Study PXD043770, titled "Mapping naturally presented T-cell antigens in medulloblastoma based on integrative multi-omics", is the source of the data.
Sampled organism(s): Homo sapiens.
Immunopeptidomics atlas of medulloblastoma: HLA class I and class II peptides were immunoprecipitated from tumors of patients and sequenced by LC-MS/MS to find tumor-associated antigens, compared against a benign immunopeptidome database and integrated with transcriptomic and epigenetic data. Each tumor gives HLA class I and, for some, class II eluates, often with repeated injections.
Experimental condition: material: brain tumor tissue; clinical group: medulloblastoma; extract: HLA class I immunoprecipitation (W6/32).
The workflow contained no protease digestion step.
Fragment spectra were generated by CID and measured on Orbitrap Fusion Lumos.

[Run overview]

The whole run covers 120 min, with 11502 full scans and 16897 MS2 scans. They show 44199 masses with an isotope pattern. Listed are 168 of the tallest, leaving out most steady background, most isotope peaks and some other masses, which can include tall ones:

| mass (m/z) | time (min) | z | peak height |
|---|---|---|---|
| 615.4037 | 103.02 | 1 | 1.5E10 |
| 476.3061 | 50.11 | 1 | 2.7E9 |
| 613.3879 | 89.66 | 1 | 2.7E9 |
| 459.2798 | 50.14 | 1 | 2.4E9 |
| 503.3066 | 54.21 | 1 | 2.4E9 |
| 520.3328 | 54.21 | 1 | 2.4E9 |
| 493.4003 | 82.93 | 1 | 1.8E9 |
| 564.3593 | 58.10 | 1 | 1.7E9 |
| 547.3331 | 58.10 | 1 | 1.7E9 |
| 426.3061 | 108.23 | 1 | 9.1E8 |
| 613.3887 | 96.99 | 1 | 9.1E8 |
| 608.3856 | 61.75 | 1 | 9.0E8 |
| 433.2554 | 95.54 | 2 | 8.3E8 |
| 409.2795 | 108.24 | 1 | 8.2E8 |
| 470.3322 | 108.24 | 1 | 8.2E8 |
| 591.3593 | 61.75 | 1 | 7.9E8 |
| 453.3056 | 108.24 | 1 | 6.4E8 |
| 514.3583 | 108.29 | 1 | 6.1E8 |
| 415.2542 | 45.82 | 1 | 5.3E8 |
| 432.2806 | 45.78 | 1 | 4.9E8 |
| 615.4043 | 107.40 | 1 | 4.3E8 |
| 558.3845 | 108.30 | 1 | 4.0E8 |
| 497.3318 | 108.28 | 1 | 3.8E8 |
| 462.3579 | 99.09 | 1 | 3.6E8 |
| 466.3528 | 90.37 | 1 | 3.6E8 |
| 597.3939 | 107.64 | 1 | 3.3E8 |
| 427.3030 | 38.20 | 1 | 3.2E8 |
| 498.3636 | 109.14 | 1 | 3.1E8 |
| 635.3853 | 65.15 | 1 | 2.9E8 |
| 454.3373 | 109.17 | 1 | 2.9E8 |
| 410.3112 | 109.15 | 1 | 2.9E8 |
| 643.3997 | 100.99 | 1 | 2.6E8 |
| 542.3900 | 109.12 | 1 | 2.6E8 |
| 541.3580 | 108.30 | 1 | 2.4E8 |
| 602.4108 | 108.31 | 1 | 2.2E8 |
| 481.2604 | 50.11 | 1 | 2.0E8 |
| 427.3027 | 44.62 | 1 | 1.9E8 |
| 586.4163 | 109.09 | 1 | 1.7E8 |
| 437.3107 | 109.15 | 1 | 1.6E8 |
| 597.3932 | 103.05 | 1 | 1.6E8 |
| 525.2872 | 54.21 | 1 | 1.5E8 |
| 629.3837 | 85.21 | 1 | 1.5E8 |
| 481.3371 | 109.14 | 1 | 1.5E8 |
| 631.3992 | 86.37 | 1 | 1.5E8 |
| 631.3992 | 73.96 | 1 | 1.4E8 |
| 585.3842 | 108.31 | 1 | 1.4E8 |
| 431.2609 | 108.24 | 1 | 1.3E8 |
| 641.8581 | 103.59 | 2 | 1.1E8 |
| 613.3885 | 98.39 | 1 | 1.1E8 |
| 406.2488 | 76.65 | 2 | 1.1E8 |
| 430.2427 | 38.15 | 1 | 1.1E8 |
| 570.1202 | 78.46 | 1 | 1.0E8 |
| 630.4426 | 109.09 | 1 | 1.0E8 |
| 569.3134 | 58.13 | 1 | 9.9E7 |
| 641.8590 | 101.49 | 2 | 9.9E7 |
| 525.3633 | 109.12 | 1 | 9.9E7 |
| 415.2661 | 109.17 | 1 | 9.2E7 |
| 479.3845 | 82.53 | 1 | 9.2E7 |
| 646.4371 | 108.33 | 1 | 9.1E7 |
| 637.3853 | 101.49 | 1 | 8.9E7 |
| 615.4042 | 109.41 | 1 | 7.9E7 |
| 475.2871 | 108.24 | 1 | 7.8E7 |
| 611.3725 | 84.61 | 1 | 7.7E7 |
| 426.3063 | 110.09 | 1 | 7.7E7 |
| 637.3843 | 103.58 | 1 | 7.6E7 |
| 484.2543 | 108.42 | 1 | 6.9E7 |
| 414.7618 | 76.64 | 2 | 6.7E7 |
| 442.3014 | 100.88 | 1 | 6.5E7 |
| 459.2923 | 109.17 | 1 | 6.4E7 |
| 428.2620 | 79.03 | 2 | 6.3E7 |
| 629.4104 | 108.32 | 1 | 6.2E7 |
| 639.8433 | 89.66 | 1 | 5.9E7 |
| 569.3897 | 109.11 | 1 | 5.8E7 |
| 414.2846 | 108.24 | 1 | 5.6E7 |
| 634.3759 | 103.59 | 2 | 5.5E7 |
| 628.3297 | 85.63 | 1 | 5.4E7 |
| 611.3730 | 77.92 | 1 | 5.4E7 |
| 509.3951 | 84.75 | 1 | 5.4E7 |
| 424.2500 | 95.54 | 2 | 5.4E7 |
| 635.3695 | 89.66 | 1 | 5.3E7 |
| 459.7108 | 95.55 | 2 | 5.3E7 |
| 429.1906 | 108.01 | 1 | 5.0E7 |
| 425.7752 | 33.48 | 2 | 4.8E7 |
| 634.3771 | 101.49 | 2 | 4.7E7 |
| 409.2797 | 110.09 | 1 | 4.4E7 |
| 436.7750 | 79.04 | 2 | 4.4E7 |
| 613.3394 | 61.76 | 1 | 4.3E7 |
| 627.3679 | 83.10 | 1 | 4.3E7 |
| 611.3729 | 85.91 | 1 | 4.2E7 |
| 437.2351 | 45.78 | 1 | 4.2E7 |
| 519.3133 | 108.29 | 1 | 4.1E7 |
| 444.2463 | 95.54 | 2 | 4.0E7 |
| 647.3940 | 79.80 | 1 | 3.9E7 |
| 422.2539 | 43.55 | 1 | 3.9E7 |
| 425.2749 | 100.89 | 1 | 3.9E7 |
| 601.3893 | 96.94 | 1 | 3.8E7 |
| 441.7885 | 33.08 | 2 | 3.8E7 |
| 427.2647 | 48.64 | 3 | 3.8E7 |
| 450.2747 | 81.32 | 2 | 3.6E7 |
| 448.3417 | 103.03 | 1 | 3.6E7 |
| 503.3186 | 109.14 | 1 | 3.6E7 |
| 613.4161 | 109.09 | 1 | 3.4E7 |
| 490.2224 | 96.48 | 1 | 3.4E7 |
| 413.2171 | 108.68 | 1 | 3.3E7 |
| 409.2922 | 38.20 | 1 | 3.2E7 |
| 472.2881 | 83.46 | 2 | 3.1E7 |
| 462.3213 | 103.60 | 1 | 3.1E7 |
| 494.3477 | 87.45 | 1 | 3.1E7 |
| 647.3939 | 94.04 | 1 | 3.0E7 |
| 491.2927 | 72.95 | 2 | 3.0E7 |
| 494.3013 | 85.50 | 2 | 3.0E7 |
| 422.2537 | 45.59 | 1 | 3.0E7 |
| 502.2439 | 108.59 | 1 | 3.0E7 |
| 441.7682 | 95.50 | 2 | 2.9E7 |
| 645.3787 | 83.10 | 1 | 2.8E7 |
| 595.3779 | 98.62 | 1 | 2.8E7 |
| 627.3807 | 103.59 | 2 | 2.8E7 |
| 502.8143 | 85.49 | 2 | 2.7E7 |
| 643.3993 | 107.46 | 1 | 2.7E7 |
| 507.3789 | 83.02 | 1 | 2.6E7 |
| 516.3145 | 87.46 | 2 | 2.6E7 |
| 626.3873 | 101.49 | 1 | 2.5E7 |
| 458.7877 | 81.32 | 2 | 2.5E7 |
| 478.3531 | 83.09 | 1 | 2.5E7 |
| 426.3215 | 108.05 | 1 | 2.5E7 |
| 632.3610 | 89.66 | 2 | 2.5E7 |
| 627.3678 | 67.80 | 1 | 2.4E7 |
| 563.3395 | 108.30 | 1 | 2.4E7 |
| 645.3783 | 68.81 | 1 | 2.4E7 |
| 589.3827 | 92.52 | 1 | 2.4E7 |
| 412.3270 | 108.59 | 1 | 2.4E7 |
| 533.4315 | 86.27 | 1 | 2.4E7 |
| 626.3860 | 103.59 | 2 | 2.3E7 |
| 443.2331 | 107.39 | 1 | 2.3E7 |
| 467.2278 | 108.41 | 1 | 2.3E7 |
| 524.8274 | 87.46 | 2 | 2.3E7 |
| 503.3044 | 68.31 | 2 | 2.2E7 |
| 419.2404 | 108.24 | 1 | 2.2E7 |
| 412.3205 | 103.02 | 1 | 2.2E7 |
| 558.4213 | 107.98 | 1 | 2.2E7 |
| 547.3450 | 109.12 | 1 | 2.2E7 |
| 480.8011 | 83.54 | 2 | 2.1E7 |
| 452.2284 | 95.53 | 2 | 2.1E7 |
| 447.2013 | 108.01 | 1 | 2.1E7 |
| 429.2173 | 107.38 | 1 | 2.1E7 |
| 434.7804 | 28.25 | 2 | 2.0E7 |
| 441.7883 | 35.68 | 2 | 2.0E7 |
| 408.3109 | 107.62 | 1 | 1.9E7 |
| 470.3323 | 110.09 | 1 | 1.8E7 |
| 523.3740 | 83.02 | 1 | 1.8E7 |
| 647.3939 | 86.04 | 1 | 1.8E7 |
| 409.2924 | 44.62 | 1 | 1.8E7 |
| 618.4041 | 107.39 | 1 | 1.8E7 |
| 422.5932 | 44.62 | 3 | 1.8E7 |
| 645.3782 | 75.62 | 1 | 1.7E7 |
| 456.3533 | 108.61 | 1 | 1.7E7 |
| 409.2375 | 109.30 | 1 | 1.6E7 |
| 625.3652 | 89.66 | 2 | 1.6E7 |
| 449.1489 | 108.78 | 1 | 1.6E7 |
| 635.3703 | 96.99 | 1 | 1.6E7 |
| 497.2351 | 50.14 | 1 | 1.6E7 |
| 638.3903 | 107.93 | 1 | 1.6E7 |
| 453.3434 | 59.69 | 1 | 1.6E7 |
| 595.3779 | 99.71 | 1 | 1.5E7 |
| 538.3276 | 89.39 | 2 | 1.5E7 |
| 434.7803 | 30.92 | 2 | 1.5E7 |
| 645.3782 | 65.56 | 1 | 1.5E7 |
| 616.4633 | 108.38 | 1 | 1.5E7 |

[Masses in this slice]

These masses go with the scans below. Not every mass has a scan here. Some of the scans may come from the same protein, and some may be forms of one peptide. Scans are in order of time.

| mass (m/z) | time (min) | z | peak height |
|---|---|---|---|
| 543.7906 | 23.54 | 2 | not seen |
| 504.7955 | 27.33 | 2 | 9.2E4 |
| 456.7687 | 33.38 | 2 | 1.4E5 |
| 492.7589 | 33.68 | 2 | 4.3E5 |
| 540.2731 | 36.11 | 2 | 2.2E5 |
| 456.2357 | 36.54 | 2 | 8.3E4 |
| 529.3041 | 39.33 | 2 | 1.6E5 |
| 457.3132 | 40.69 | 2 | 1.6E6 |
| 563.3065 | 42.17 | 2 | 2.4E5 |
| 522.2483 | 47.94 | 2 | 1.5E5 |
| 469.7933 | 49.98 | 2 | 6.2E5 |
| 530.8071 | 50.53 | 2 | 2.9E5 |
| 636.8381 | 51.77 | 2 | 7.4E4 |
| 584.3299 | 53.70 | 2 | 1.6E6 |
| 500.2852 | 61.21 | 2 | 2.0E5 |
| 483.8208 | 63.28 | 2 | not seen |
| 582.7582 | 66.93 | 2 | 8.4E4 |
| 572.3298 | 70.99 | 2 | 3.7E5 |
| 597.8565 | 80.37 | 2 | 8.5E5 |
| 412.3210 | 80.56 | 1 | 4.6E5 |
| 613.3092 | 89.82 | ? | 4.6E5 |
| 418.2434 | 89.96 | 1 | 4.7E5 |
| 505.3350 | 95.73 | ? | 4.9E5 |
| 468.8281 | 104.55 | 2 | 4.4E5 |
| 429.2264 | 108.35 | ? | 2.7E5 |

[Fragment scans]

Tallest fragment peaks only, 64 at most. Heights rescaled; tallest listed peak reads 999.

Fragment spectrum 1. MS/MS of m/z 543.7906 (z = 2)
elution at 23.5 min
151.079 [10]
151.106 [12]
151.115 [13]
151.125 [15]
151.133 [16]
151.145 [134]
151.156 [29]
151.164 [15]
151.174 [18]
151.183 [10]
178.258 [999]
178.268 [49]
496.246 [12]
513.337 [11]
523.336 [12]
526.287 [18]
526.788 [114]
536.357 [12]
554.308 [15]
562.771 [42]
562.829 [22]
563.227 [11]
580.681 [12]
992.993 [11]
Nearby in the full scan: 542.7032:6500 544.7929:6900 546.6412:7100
Interpretation: unassigned

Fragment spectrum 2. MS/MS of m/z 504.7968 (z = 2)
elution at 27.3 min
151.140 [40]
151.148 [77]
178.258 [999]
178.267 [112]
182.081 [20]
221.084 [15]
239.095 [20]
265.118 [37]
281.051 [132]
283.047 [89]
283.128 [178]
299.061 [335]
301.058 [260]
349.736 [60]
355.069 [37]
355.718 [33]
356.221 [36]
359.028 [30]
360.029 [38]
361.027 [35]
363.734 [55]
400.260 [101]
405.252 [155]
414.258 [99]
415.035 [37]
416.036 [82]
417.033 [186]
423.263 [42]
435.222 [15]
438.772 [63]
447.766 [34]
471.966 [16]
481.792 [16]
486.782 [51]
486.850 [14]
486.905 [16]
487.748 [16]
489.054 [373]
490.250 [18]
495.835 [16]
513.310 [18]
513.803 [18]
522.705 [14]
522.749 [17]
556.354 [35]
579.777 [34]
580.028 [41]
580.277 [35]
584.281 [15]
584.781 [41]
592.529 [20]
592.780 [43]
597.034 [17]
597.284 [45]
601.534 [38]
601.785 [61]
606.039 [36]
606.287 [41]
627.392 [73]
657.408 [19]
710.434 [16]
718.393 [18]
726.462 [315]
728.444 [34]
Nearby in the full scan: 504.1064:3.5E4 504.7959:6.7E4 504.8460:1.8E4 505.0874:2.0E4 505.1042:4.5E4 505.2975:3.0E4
Interpretation: SRKLAAVTY (0.95)
Assigned peaks:
182.081: y1
265.118: y2-18
283.128: y2
363.734: b7(2+)
405.252: b8-18(2+)
414.258: b8(2+)
435.222: y4-18
556.354: b5
627.392: b6
726.462: b7

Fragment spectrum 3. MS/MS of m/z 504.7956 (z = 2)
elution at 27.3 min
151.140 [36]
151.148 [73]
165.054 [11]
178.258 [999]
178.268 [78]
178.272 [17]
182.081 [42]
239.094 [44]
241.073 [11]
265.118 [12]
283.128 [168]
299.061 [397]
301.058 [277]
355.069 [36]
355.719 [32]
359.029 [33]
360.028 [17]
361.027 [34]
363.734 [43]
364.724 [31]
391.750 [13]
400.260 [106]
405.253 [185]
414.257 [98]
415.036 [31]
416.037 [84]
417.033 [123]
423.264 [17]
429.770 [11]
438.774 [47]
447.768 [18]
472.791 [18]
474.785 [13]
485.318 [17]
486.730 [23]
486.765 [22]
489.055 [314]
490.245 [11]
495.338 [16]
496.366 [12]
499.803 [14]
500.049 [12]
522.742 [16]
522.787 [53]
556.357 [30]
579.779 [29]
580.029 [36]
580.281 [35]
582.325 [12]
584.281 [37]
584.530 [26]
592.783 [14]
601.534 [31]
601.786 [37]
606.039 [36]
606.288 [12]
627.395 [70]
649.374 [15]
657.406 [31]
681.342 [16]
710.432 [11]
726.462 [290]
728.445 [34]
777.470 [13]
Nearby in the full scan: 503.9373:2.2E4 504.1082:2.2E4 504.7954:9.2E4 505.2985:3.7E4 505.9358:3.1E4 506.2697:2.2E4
The same precursor as scan 2 and at about the same time. Shared peaks include that scan's b5, b6, b7, b7(2+), b8(2+), y1 and y2.
Interpretation: SRKLAAVTY (0.99)
Assigned peaks:
182.081: y1
265.118: y2-18
283.128: y2
363.734: b7(2+)
405.253: b8-18(2+)
414.257: b8(2+)
485.318: b4
556.357: b5
627.395: b6
726.462: b7

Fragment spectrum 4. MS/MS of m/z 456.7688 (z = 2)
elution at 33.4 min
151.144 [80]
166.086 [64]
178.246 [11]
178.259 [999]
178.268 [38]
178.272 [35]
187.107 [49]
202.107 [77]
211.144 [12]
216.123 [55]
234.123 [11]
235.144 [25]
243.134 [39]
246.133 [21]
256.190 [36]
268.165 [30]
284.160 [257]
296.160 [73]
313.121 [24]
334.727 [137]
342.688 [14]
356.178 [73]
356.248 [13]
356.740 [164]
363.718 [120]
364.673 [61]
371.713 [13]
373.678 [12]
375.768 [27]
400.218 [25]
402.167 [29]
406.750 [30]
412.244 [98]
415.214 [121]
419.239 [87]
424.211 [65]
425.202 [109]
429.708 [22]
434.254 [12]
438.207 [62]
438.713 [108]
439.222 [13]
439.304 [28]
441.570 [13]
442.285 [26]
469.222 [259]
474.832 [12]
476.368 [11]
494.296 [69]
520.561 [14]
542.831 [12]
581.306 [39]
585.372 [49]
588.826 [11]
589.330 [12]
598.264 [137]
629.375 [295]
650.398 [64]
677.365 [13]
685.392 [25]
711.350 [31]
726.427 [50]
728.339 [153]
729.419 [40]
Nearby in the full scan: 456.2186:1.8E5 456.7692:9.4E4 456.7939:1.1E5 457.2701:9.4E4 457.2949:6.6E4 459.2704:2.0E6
Interpretation: YVRPLPPA (0.85)
Assigned peaks:
187.107: y2
235.144: a2
284.160: y3
363.718: b6(2+)
412.244: b7(2+)
419.239: b3
494.296: y5
629.375: b5
650.398: y6
726.427: b6

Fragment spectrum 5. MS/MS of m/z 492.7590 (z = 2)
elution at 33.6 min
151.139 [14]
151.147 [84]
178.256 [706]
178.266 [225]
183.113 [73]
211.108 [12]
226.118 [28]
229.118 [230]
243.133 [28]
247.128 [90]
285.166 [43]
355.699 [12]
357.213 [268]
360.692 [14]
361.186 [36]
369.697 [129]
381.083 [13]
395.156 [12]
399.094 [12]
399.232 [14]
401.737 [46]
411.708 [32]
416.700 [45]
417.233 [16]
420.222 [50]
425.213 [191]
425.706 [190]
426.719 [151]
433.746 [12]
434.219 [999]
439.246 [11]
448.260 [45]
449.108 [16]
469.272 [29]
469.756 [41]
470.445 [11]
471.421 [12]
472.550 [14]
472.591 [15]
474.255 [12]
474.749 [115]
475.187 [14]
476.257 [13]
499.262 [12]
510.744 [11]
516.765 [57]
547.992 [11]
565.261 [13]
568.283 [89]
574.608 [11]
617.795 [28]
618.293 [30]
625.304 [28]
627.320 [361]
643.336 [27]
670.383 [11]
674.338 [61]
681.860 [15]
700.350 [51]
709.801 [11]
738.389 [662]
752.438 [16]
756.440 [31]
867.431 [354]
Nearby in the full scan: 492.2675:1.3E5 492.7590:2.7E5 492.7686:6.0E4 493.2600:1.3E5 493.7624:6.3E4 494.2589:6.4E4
Interpretation: RQGPEGLEV (0.99)
Assigned peaks:
229.118: y2-18
243.133: LE internal
247.128: y2
285.166: b2
360.692: b7-18(2+)
361.186: b7-17(2+)
369.697: b7(2+)
417.233: y4
425.213: b8-18(2+)
425.706: b8-17(2+)
434.219: b8(2+)
568.283: b5
625.304: b6
700.350: y7
738.389: b7
867.431: b8

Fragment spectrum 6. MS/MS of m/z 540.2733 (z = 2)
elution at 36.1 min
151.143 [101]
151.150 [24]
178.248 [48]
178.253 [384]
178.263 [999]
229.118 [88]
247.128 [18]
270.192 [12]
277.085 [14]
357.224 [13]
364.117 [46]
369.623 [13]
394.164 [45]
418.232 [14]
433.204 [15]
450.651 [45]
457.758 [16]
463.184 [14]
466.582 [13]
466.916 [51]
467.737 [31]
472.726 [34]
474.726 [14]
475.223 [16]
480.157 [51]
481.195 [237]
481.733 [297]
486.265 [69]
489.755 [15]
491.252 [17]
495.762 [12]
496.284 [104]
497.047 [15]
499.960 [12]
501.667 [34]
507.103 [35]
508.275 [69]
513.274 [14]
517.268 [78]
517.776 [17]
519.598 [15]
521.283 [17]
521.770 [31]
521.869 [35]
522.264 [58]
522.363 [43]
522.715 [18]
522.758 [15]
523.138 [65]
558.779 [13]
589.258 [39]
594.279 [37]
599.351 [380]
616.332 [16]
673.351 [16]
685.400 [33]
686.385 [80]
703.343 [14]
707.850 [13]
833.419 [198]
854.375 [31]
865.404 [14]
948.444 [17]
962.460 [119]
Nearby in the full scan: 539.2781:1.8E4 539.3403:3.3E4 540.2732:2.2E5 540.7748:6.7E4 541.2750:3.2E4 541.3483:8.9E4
Interpretation: RISEISM[+15.9949]EV (0.99)
Assigned peaks:
229.118: y2-18
247.128: y2
270.192: b2
357.224: b3
364.117: SM[+15.9949]E internal
394.164: y3
463.184: y4-18
472.726: b8-18(2+)
481.195: y4
481.733: b8(2+)
486.265: b4
508.275: precursor-64(2+)
594.279: y5
599.351: b5
686.385: b6
833.419: b7
962.460: b8

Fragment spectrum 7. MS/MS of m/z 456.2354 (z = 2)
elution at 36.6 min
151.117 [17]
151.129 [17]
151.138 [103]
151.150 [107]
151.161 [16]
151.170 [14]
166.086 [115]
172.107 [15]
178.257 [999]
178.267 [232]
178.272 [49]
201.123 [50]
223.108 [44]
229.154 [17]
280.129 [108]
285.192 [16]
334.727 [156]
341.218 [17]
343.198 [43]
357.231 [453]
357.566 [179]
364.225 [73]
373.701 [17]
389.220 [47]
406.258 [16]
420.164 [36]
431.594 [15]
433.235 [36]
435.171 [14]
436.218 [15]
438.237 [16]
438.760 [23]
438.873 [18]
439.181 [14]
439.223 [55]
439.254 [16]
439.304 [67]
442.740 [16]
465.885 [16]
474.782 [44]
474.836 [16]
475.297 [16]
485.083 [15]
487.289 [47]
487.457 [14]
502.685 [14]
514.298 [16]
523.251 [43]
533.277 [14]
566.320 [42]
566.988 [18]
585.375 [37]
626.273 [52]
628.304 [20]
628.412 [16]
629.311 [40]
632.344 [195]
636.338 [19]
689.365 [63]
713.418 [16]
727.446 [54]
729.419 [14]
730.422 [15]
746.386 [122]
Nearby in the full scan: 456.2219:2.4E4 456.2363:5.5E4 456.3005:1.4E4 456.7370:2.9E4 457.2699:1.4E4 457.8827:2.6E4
Interpretation: KM[+15.9949]LSGVGGF (0.99)
Assigned peaks:
166.086: y1
223.108: y2
280.129: y3
373.701: b8(2+)
389.220: b3
436.218: y5
523.251: y6
533.277: b5
632.344: b6
636.338: y7
689.365: b7
746.386: b8

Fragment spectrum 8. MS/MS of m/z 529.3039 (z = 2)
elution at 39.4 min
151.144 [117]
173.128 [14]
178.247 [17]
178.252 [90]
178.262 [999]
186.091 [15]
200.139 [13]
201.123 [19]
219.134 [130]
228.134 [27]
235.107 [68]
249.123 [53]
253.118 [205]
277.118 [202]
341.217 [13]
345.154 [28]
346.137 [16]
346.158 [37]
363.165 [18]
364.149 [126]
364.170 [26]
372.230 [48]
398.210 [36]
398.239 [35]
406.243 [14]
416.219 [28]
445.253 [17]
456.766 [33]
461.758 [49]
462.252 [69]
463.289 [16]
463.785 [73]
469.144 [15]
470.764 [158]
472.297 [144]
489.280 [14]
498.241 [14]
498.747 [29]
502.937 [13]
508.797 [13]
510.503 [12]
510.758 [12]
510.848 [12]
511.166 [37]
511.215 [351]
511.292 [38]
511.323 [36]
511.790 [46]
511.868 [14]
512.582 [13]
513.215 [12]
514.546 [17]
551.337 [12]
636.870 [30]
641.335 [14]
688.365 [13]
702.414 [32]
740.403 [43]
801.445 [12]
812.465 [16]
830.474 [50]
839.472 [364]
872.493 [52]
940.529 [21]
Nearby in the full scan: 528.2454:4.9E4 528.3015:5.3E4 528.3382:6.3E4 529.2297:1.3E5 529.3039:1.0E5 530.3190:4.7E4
Interpretation: NLQERVVTV (0.99)
Assigned peaks:
200.139: a2
201.123: y2-18
219.134: y2
228.134: b2
461.758: b8-18(2+)
462.252: b8-17(2+)
470.764: b8(2+)
641.335: b5
702.414: y6
740.403: b6
812.465: y7-18
830.474: y7
839.472: b7

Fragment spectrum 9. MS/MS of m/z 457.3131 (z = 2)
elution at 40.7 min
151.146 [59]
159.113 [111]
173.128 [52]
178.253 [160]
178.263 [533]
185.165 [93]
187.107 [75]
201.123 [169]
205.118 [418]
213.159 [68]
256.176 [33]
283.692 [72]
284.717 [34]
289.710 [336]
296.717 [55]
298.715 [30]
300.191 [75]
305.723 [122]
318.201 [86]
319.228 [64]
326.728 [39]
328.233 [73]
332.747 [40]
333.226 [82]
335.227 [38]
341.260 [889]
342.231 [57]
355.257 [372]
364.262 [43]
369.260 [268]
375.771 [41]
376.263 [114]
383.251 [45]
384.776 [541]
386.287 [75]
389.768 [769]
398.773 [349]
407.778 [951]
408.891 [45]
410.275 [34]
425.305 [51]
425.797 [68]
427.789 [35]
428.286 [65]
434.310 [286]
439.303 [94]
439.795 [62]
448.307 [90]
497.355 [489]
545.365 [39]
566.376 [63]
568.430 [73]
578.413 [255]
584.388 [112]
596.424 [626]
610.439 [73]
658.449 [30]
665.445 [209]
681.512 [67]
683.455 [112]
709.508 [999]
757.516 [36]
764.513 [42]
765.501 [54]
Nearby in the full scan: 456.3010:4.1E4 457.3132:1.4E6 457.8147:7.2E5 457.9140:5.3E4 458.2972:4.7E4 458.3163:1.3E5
Interpretation: RVLKVLSV (0.99)
Assigned peaks:
173.128: LS-28 internal
185.165: VL-28 internal
187.107: y2-18
201.123: LS internal
205.118: y2
213.159: VL internal
256.176: b2
289.710: b5-18(2+)
298.715: b5(2+)
300.191: y3-18
318.201: y3
355.257: b6(2+)
369.260: b3
389.768: b7-18(2+)
398.773: b7(2+)
428.286: KVLS internal
448.307: precursor-18(2+)
497.355: b4
545.365: y5
568.430: a5
578.413: b5-18
596.424: b5
658.449: y6
681.512: a6
709.508: b6
757.516: y7

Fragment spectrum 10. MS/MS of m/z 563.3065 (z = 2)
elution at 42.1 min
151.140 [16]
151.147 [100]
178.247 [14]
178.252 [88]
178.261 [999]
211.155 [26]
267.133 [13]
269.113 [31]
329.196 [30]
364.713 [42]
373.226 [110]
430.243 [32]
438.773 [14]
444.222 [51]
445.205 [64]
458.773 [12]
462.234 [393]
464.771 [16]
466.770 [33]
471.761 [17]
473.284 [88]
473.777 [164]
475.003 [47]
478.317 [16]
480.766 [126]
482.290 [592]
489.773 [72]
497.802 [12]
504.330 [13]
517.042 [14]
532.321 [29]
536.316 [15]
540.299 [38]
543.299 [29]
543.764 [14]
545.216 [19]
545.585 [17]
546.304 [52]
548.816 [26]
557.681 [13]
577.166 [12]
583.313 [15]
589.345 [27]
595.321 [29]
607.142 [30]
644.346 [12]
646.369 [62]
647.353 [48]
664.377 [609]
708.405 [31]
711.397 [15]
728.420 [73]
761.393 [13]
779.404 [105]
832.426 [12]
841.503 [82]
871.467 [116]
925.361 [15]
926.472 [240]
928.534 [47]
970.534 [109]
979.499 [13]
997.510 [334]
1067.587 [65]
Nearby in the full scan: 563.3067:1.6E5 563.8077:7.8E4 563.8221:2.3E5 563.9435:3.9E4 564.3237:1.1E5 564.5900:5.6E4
Interpretation: KAFDQRLTF (0.99)
Assigned peaks:
267.133: y2
329.196: b3-18
430.243: b7(2+)
444.222: b4-18
445.205: b4-17
462.234: b4
471.761: b8-18(2+)
480.766: b8(2+)
536.316: y4
646.369: y5-18
647.353: y5-17
664.377: y5
761.393: y6-18
779.404: y6
926.472: y7
979.499: y8-18
997.510: y8
Probable second peptide in the scan: RVYIGRLSY/2 at m/z 563.82, with y2 269.113, b4 532.321, b5 589.345, y5 595.321, y6 708.405, y7 871.467, y8 970.534

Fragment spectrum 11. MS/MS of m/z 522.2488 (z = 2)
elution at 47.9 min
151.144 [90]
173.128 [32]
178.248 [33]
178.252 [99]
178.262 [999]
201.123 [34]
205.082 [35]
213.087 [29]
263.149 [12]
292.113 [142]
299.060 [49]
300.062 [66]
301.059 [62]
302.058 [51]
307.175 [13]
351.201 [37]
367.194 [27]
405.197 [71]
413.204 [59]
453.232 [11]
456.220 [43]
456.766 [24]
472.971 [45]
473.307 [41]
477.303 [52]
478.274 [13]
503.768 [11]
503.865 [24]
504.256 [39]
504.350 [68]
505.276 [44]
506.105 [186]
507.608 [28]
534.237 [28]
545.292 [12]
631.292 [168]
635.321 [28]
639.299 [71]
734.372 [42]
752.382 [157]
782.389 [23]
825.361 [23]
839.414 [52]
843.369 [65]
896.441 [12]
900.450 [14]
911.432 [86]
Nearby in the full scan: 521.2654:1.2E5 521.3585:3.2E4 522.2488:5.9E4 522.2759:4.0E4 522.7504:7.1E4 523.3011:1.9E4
Interpretation: SIPDPELSGE (0.99)
Assigned peaks:
173.128: a2
201.123: b2
205.082: y2
292.113: y3
405.197: y4
413.204: b4
534.237: y5
631.292: y6
639.299: b6
734.372: b7-18
752.382: b7
825.361: y8-18
839.414: b8
843.369: y8
896.441: b9

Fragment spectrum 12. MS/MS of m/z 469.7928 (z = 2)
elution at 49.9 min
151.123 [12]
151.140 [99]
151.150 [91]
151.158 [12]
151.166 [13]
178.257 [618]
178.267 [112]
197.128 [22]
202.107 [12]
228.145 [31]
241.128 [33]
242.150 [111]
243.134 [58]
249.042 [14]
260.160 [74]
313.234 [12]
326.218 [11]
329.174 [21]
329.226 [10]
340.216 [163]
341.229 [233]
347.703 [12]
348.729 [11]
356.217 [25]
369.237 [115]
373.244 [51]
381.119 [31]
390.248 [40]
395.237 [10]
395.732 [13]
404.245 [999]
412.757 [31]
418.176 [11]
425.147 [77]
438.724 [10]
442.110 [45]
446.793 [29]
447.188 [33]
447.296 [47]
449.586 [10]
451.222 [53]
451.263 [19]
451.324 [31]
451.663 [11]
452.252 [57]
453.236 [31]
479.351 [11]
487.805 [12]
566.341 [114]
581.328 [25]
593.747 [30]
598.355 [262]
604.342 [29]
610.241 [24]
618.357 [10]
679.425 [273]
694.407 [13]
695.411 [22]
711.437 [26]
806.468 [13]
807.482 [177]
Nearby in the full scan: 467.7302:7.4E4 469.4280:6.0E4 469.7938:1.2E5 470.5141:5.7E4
Interpretation: ARIPGALQI (0.99)
Assigned peaks:
228.145: b2
242.150: y2-18
243.134: y2-17
260.160: y2
313.234: a3
340.216: b7(2+)
341.229: b3
356.217: y3-17
373.244: y3
395.237: b8-18(2+)
395.732: b8-17(2+)
404.245: b8(2+)
566.341: b6
581.328: y6-17
598.355: y6
679.425: b7
694.407: y7-17
711.437: y7
807.482: b8

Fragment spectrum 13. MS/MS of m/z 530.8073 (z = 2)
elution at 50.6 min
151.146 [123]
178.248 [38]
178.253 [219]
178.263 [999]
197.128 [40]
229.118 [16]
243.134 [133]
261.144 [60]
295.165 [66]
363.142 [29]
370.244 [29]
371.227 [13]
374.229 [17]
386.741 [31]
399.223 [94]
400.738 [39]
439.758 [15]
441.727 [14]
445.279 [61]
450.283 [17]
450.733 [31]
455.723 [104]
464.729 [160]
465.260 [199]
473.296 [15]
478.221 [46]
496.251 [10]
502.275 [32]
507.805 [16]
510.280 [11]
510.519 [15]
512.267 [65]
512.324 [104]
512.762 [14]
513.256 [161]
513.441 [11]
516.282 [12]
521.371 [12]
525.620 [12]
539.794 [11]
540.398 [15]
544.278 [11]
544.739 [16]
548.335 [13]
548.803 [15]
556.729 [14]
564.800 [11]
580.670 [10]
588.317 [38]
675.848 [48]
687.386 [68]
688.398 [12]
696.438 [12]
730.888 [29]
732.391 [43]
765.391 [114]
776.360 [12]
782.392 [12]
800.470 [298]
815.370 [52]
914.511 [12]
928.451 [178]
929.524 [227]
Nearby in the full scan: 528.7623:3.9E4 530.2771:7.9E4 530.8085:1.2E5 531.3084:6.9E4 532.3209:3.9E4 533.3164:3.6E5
Interpretation: KLQAM[+15.9949]VIEI (0.99)
Assigned peaks:
243.134: y2-18
261.144: y2
370.244: b3
374.229: y3
400.738: b7(2+)
465.260: b8(2+)
473.296: y4
588.317: b5
687.386: b6
800.470: b7
Probable second peptide in the scan: GLIDHQTYL/2 at m/z 530.28, with y2 295.165, b4 399.223, b7 765.391, y6 776.360, b8 928.451

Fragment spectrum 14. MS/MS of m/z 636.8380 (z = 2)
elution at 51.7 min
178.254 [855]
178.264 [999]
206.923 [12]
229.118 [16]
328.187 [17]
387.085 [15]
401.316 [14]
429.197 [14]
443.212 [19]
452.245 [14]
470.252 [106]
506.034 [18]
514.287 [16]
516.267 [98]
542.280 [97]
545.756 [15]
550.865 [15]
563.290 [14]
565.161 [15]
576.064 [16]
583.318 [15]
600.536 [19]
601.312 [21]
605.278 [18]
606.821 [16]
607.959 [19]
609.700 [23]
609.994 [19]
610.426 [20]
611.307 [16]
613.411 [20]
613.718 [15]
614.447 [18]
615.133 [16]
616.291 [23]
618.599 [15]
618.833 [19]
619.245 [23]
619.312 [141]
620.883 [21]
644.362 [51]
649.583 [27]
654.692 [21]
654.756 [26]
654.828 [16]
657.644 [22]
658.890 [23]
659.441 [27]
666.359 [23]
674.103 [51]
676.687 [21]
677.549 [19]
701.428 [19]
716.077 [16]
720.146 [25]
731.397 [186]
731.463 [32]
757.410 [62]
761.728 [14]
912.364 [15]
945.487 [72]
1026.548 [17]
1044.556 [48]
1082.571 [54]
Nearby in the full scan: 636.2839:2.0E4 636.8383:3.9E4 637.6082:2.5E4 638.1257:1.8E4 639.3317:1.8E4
Interpretation: IDVDVSKPDLTA (0.99)
Assigned peaks:
229.118: b2
328.187: b3
429.197: DVDV internal
443.212: b4
514.287: a5
516.267: y5
542.280: b5
611.307: b6-18
644.362: y6
731.397: y7
757.410: b7
945.487: y9
1026.548: y10-18
1044.556: y10
1082.571: b10

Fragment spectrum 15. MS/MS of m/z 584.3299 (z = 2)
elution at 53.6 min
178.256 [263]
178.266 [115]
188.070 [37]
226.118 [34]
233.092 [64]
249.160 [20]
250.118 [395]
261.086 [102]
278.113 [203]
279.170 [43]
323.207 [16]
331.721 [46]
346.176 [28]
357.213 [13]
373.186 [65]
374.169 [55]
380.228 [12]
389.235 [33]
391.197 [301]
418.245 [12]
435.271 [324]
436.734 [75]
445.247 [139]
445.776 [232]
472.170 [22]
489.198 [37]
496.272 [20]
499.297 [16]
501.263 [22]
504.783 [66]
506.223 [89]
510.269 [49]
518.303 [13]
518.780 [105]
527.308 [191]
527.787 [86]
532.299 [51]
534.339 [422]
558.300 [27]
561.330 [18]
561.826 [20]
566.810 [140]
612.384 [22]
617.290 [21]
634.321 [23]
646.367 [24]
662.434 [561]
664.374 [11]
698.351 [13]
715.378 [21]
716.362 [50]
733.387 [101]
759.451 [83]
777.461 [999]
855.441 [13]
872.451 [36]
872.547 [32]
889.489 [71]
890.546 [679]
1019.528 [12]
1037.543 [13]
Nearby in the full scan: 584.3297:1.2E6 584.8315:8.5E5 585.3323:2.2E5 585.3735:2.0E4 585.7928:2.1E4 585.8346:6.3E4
Interpretation: NYIDKVRFL (0.99)
Assigned peaks:
250.118: a2
261.086: b2-17
278.113: b2
279.170: y2
323.207: y5-17(2+)
331.721: y5(2+)
357.213: IDK internal
373.186: b3-18
374.169: b3-17
380.228: y6-18(2+)
389.235: y6(2+)
391.197: b3
418.245: y3-17
435.271: y3
436.734: b7-17(2+)
445.247: b7(2+)
445.776: y7(2+)
489.198: b4-17
499.297: DKVR internal
506.223: b4
510.269: b8-17(2+)
518.303: y8-18(2+)
518.780: b8(2+)
527.308: y8(2+)
534.339: y4
617.290: b5-17
634.321: b5
662.434: y5
715.378: b6-18
716.362: b6-17
733.387: b6
759.451: y6-18
777.461: y6
889.489: b7
890.546: y7
1019.528: b8-17

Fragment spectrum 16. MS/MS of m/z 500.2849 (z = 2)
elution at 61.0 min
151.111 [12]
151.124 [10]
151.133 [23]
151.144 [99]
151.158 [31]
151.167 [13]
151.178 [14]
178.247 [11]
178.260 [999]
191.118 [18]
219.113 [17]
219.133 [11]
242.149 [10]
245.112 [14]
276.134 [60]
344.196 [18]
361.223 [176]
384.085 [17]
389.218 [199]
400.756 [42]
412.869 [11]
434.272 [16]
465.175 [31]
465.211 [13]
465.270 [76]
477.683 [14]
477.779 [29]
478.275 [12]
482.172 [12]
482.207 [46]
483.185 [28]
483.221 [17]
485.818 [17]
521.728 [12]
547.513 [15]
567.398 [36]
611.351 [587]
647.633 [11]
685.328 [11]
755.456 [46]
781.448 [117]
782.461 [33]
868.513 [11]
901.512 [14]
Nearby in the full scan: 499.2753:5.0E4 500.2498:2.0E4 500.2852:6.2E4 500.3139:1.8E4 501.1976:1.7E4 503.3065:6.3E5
Interpretation: AFGLPRLPE (0.90)
Assigned peaks:
191.118: a2
219.113: b2
245.112: y2
276.134: b3
361.223: a4
389.218: b4
611.351: y5
755.456: b7

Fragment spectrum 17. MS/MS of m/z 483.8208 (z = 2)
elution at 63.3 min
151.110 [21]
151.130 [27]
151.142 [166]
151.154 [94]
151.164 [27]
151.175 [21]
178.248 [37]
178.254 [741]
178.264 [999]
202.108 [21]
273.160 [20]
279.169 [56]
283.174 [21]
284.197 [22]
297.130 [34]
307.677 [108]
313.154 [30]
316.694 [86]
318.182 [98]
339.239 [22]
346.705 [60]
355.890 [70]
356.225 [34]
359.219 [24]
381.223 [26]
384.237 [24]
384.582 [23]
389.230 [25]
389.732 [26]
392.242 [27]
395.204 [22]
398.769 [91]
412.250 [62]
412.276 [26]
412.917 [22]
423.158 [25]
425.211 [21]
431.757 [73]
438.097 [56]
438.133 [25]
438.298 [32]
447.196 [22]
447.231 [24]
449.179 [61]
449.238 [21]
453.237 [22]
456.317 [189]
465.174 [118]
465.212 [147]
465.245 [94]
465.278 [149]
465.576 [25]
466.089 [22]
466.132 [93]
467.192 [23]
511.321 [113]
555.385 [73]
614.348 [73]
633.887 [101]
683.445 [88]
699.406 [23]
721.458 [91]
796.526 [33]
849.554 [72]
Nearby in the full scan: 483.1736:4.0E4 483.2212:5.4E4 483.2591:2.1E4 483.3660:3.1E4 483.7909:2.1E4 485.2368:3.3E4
Interpretation: GLIQVPLKV (0.99)
Assigned peaks:
284.197: b3
398.769: y7(2+)
412.250: b4
456.317: y4
511.321: b5
555.385: y5
683.445: y6
721.458: b7
796.526: y7
849.554: b8

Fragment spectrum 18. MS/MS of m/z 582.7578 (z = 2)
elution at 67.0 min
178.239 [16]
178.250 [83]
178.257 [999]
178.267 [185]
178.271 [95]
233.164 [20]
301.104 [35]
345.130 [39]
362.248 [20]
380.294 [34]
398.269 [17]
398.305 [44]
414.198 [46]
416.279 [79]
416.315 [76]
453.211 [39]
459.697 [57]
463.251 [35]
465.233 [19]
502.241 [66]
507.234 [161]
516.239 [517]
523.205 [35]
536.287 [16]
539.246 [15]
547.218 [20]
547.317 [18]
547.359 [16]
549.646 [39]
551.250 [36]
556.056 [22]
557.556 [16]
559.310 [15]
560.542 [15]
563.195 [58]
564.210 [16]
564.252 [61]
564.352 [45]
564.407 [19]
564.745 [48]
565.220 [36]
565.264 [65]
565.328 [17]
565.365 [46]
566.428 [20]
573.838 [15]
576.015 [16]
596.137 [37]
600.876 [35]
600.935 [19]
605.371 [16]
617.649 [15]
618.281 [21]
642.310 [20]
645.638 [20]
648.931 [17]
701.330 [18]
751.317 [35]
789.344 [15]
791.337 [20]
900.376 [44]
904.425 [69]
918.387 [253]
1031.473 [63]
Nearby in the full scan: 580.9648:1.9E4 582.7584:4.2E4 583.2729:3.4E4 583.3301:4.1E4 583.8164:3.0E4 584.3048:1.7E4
Interpretation: [+42.0106]-ATQADLM[+15.9949]ELD (0.90)
Assigned peaks:
414.198: b4
523.205: y4
618.281: y5-18
642.310: b6
751.317: y6
789.344: b7
900.376: b8-18
918.387: b8
1031.473: b9

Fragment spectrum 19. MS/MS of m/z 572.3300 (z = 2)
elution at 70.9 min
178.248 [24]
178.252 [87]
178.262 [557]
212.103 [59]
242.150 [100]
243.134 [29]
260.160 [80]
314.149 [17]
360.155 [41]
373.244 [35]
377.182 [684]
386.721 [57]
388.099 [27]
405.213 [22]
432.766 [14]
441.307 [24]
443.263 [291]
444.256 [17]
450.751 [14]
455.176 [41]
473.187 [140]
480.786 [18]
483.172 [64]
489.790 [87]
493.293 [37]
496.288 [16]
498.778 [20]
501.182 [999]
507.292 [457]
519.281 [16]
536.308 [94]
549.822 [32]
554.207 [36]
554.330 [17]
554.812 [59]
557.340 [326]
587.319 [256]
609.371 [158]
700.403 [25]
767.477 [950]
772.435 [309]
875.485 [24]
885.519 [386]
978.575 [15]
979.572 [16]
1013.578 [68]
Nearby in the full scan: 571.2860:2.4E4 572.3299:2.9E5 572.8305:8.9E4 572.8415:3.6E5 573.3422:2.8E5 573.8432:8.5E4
Interpretation: SRISLPLPNF (0.99)
Assigned peaks:
360.155: y3-17
377.182: y3
432.766: b8(2+)
444.256: b4
480.786: b9-18(2+)
489.790: b9(2+)
557.340: b5
587.319: y5
700.403: y6
767.477: b7
978.575: b9
979.572: b9 iso1
Probable second peptide in the scan: RLPEIYIQL/2 at m/z 572.84, with y2 260.160, y3 373.244, b4 496.288, y4 536.308, b5 609.371, b6 772.435, y7 875.485, b7 885.519, b8 1013.578

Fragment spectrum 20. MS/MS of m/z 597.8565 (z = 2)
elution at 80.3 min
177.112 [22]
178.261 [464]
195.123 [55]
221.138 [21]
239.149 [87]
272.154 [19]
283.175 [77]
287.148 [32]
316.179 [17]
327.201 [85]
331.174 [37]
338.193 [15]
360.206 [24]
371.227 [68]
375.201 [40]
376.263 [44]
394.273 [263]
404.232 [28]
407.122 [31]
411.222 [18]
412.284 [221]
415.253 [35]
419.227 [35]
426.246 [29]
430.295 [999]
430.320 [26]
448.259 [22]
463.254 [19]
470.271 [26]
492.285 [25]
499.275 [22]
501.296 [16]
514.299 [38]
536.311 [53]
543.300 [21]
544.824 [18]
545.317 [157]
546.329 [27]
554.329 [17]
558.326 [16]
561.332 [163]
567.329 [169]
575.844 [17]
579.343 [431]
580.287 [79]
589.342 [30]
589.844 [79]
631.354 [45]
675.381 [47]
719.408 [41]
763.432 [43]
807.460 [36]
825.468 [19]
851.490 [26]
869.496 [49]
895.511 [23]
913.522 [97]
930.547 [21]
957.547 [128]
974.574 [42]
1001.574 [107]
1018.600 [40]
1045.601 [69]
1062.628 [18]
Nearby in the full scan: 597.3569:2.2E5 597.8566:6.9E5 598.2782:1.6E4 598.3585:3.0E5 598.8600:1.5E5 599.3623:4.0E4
Interpretation: no peptide assigned

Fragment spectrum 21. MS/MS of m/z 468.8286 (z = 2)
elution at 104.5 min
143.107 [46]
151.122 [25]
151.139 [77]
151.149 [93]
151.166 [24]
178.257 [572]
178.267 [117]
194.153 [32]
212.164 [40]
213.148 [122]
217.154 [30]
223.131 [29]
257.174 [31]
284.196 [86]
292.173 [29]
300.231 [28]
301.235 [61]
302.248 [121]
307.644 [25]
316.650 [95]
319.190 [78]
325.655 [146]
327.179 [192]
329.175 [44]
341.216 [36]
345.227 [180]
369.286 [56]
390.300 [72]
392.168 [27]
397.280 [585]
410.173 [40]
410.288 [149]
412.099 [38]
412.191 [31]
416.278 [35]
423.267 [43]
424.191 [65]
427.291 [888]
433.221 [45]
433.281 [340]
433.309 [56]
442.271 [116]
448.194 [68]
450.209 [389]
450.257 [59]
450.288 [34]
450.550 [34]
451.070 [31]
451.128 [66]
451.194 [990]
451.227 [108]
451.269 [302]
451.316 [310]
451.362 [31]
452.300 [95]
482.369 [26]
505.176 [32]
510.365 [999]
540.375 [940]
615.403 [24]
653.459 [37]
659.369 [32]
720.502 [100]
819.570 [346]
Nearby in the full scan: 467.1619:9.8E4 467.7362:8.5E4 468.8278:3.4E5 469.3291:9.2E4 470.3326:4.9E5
Interpretation: GLLLLPLVV (0.98)
Assigned peaks:
217.154: y2
284.196: b3
369.286: a4
397.280: b4
427.291: y4
482.369: a5
510.365: b5
540.375: y5
653.459: y6
720.502: b7
819.570: b8

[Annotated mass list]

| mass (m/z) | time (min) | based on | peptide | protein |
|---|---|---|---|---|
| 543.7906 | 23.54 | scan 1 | unknown | - |
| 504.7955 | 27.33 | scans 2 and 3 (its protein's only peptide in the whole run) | SRKLAAVTY | SEPTIN7 (rests on one peptide) |
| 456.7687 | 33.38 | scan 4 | YVRPLPPA | HSPB1 |
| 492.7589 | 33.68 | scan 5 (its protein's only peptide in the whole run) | RQGPEGLEV | RNASEH2C (rests on one peptide) |
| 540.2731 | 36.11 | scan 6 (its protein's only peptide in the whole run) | RISEISM[+15.9949]EV | LAMA2 (rests on one peptide) |
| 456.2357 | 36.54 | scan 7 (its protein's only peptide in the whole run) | KM[+15.9949]LSGVGGF | HLA-DRB1 (or a close relative) (rests on one peptide) |
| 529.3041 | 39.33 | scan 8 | NLQERVVTV | NOVA2 (or a close relative) |
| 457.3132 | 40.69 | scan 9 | RVLKVLSV | CTNNB1 (or a close relative) |
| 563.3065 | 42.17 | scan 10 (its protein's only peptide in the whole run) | KAFDQRLTF | DTX3 (rests on one peptide) |
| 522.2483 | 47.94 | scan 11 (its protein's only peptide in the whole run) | SIPDPELSGE | LNPK (rests on one peptide) |
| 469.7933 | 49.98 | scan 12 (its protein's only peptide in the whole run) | ARIPGALQI | RTL6 (rests on one peptide) |
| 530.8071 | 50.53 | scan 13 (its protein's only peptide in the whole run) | KLQAM[+15.9949]VIEI | CREB3 (rests on one peptide) |
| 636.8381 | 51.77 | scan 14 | IDVDVSKPDLTA | VIM |
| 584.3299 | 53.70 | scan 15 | NYIDKVRFL | VIM |
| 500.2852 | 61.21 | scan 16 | AFGLPRLPE | HSPB1 |
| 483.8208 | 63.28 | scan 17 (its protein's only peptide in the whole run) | GLIQVPLKV | TBC1D19 (rests on one peptide) |
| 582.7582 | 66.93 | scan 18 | [+42.0106]-ATQADLM[+15.9949]ELD | CTNNB1 |
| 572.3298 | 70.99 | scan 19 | SRISLPLPNF | VIM |
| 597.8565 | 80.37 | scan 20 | unknown | - |
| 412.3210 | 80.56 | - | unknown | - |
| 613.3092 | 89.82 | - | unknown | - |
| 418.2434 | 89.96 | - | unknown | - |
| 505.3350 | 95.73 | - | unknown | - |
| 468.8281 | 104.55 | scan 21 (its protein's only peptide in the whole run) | GLLLLPLVV | PF4 (rests on one peptide) |
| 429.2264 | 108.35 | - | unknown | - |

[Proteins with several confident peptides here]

- Scans 4 and 16: 2 peptides of Heat shock protein beta-1 (HSPB1, P04792). These scans cover residues 32-40 and 54-61 of its 205 residues.
- Scans 9 and 18: 2 peptides of Catenin beta-1 (CTNNB1, P35222). These scans cover residues 2-11 and 342-349 of its 781 residues. 1 of the peptides could also come from a close relative.
- Scans 14, 15 and 19: 3 peptides of Vimentin (VIM, P08670). These scans cover residues 116-124, 256-267 and 409-418 of its 466 residues.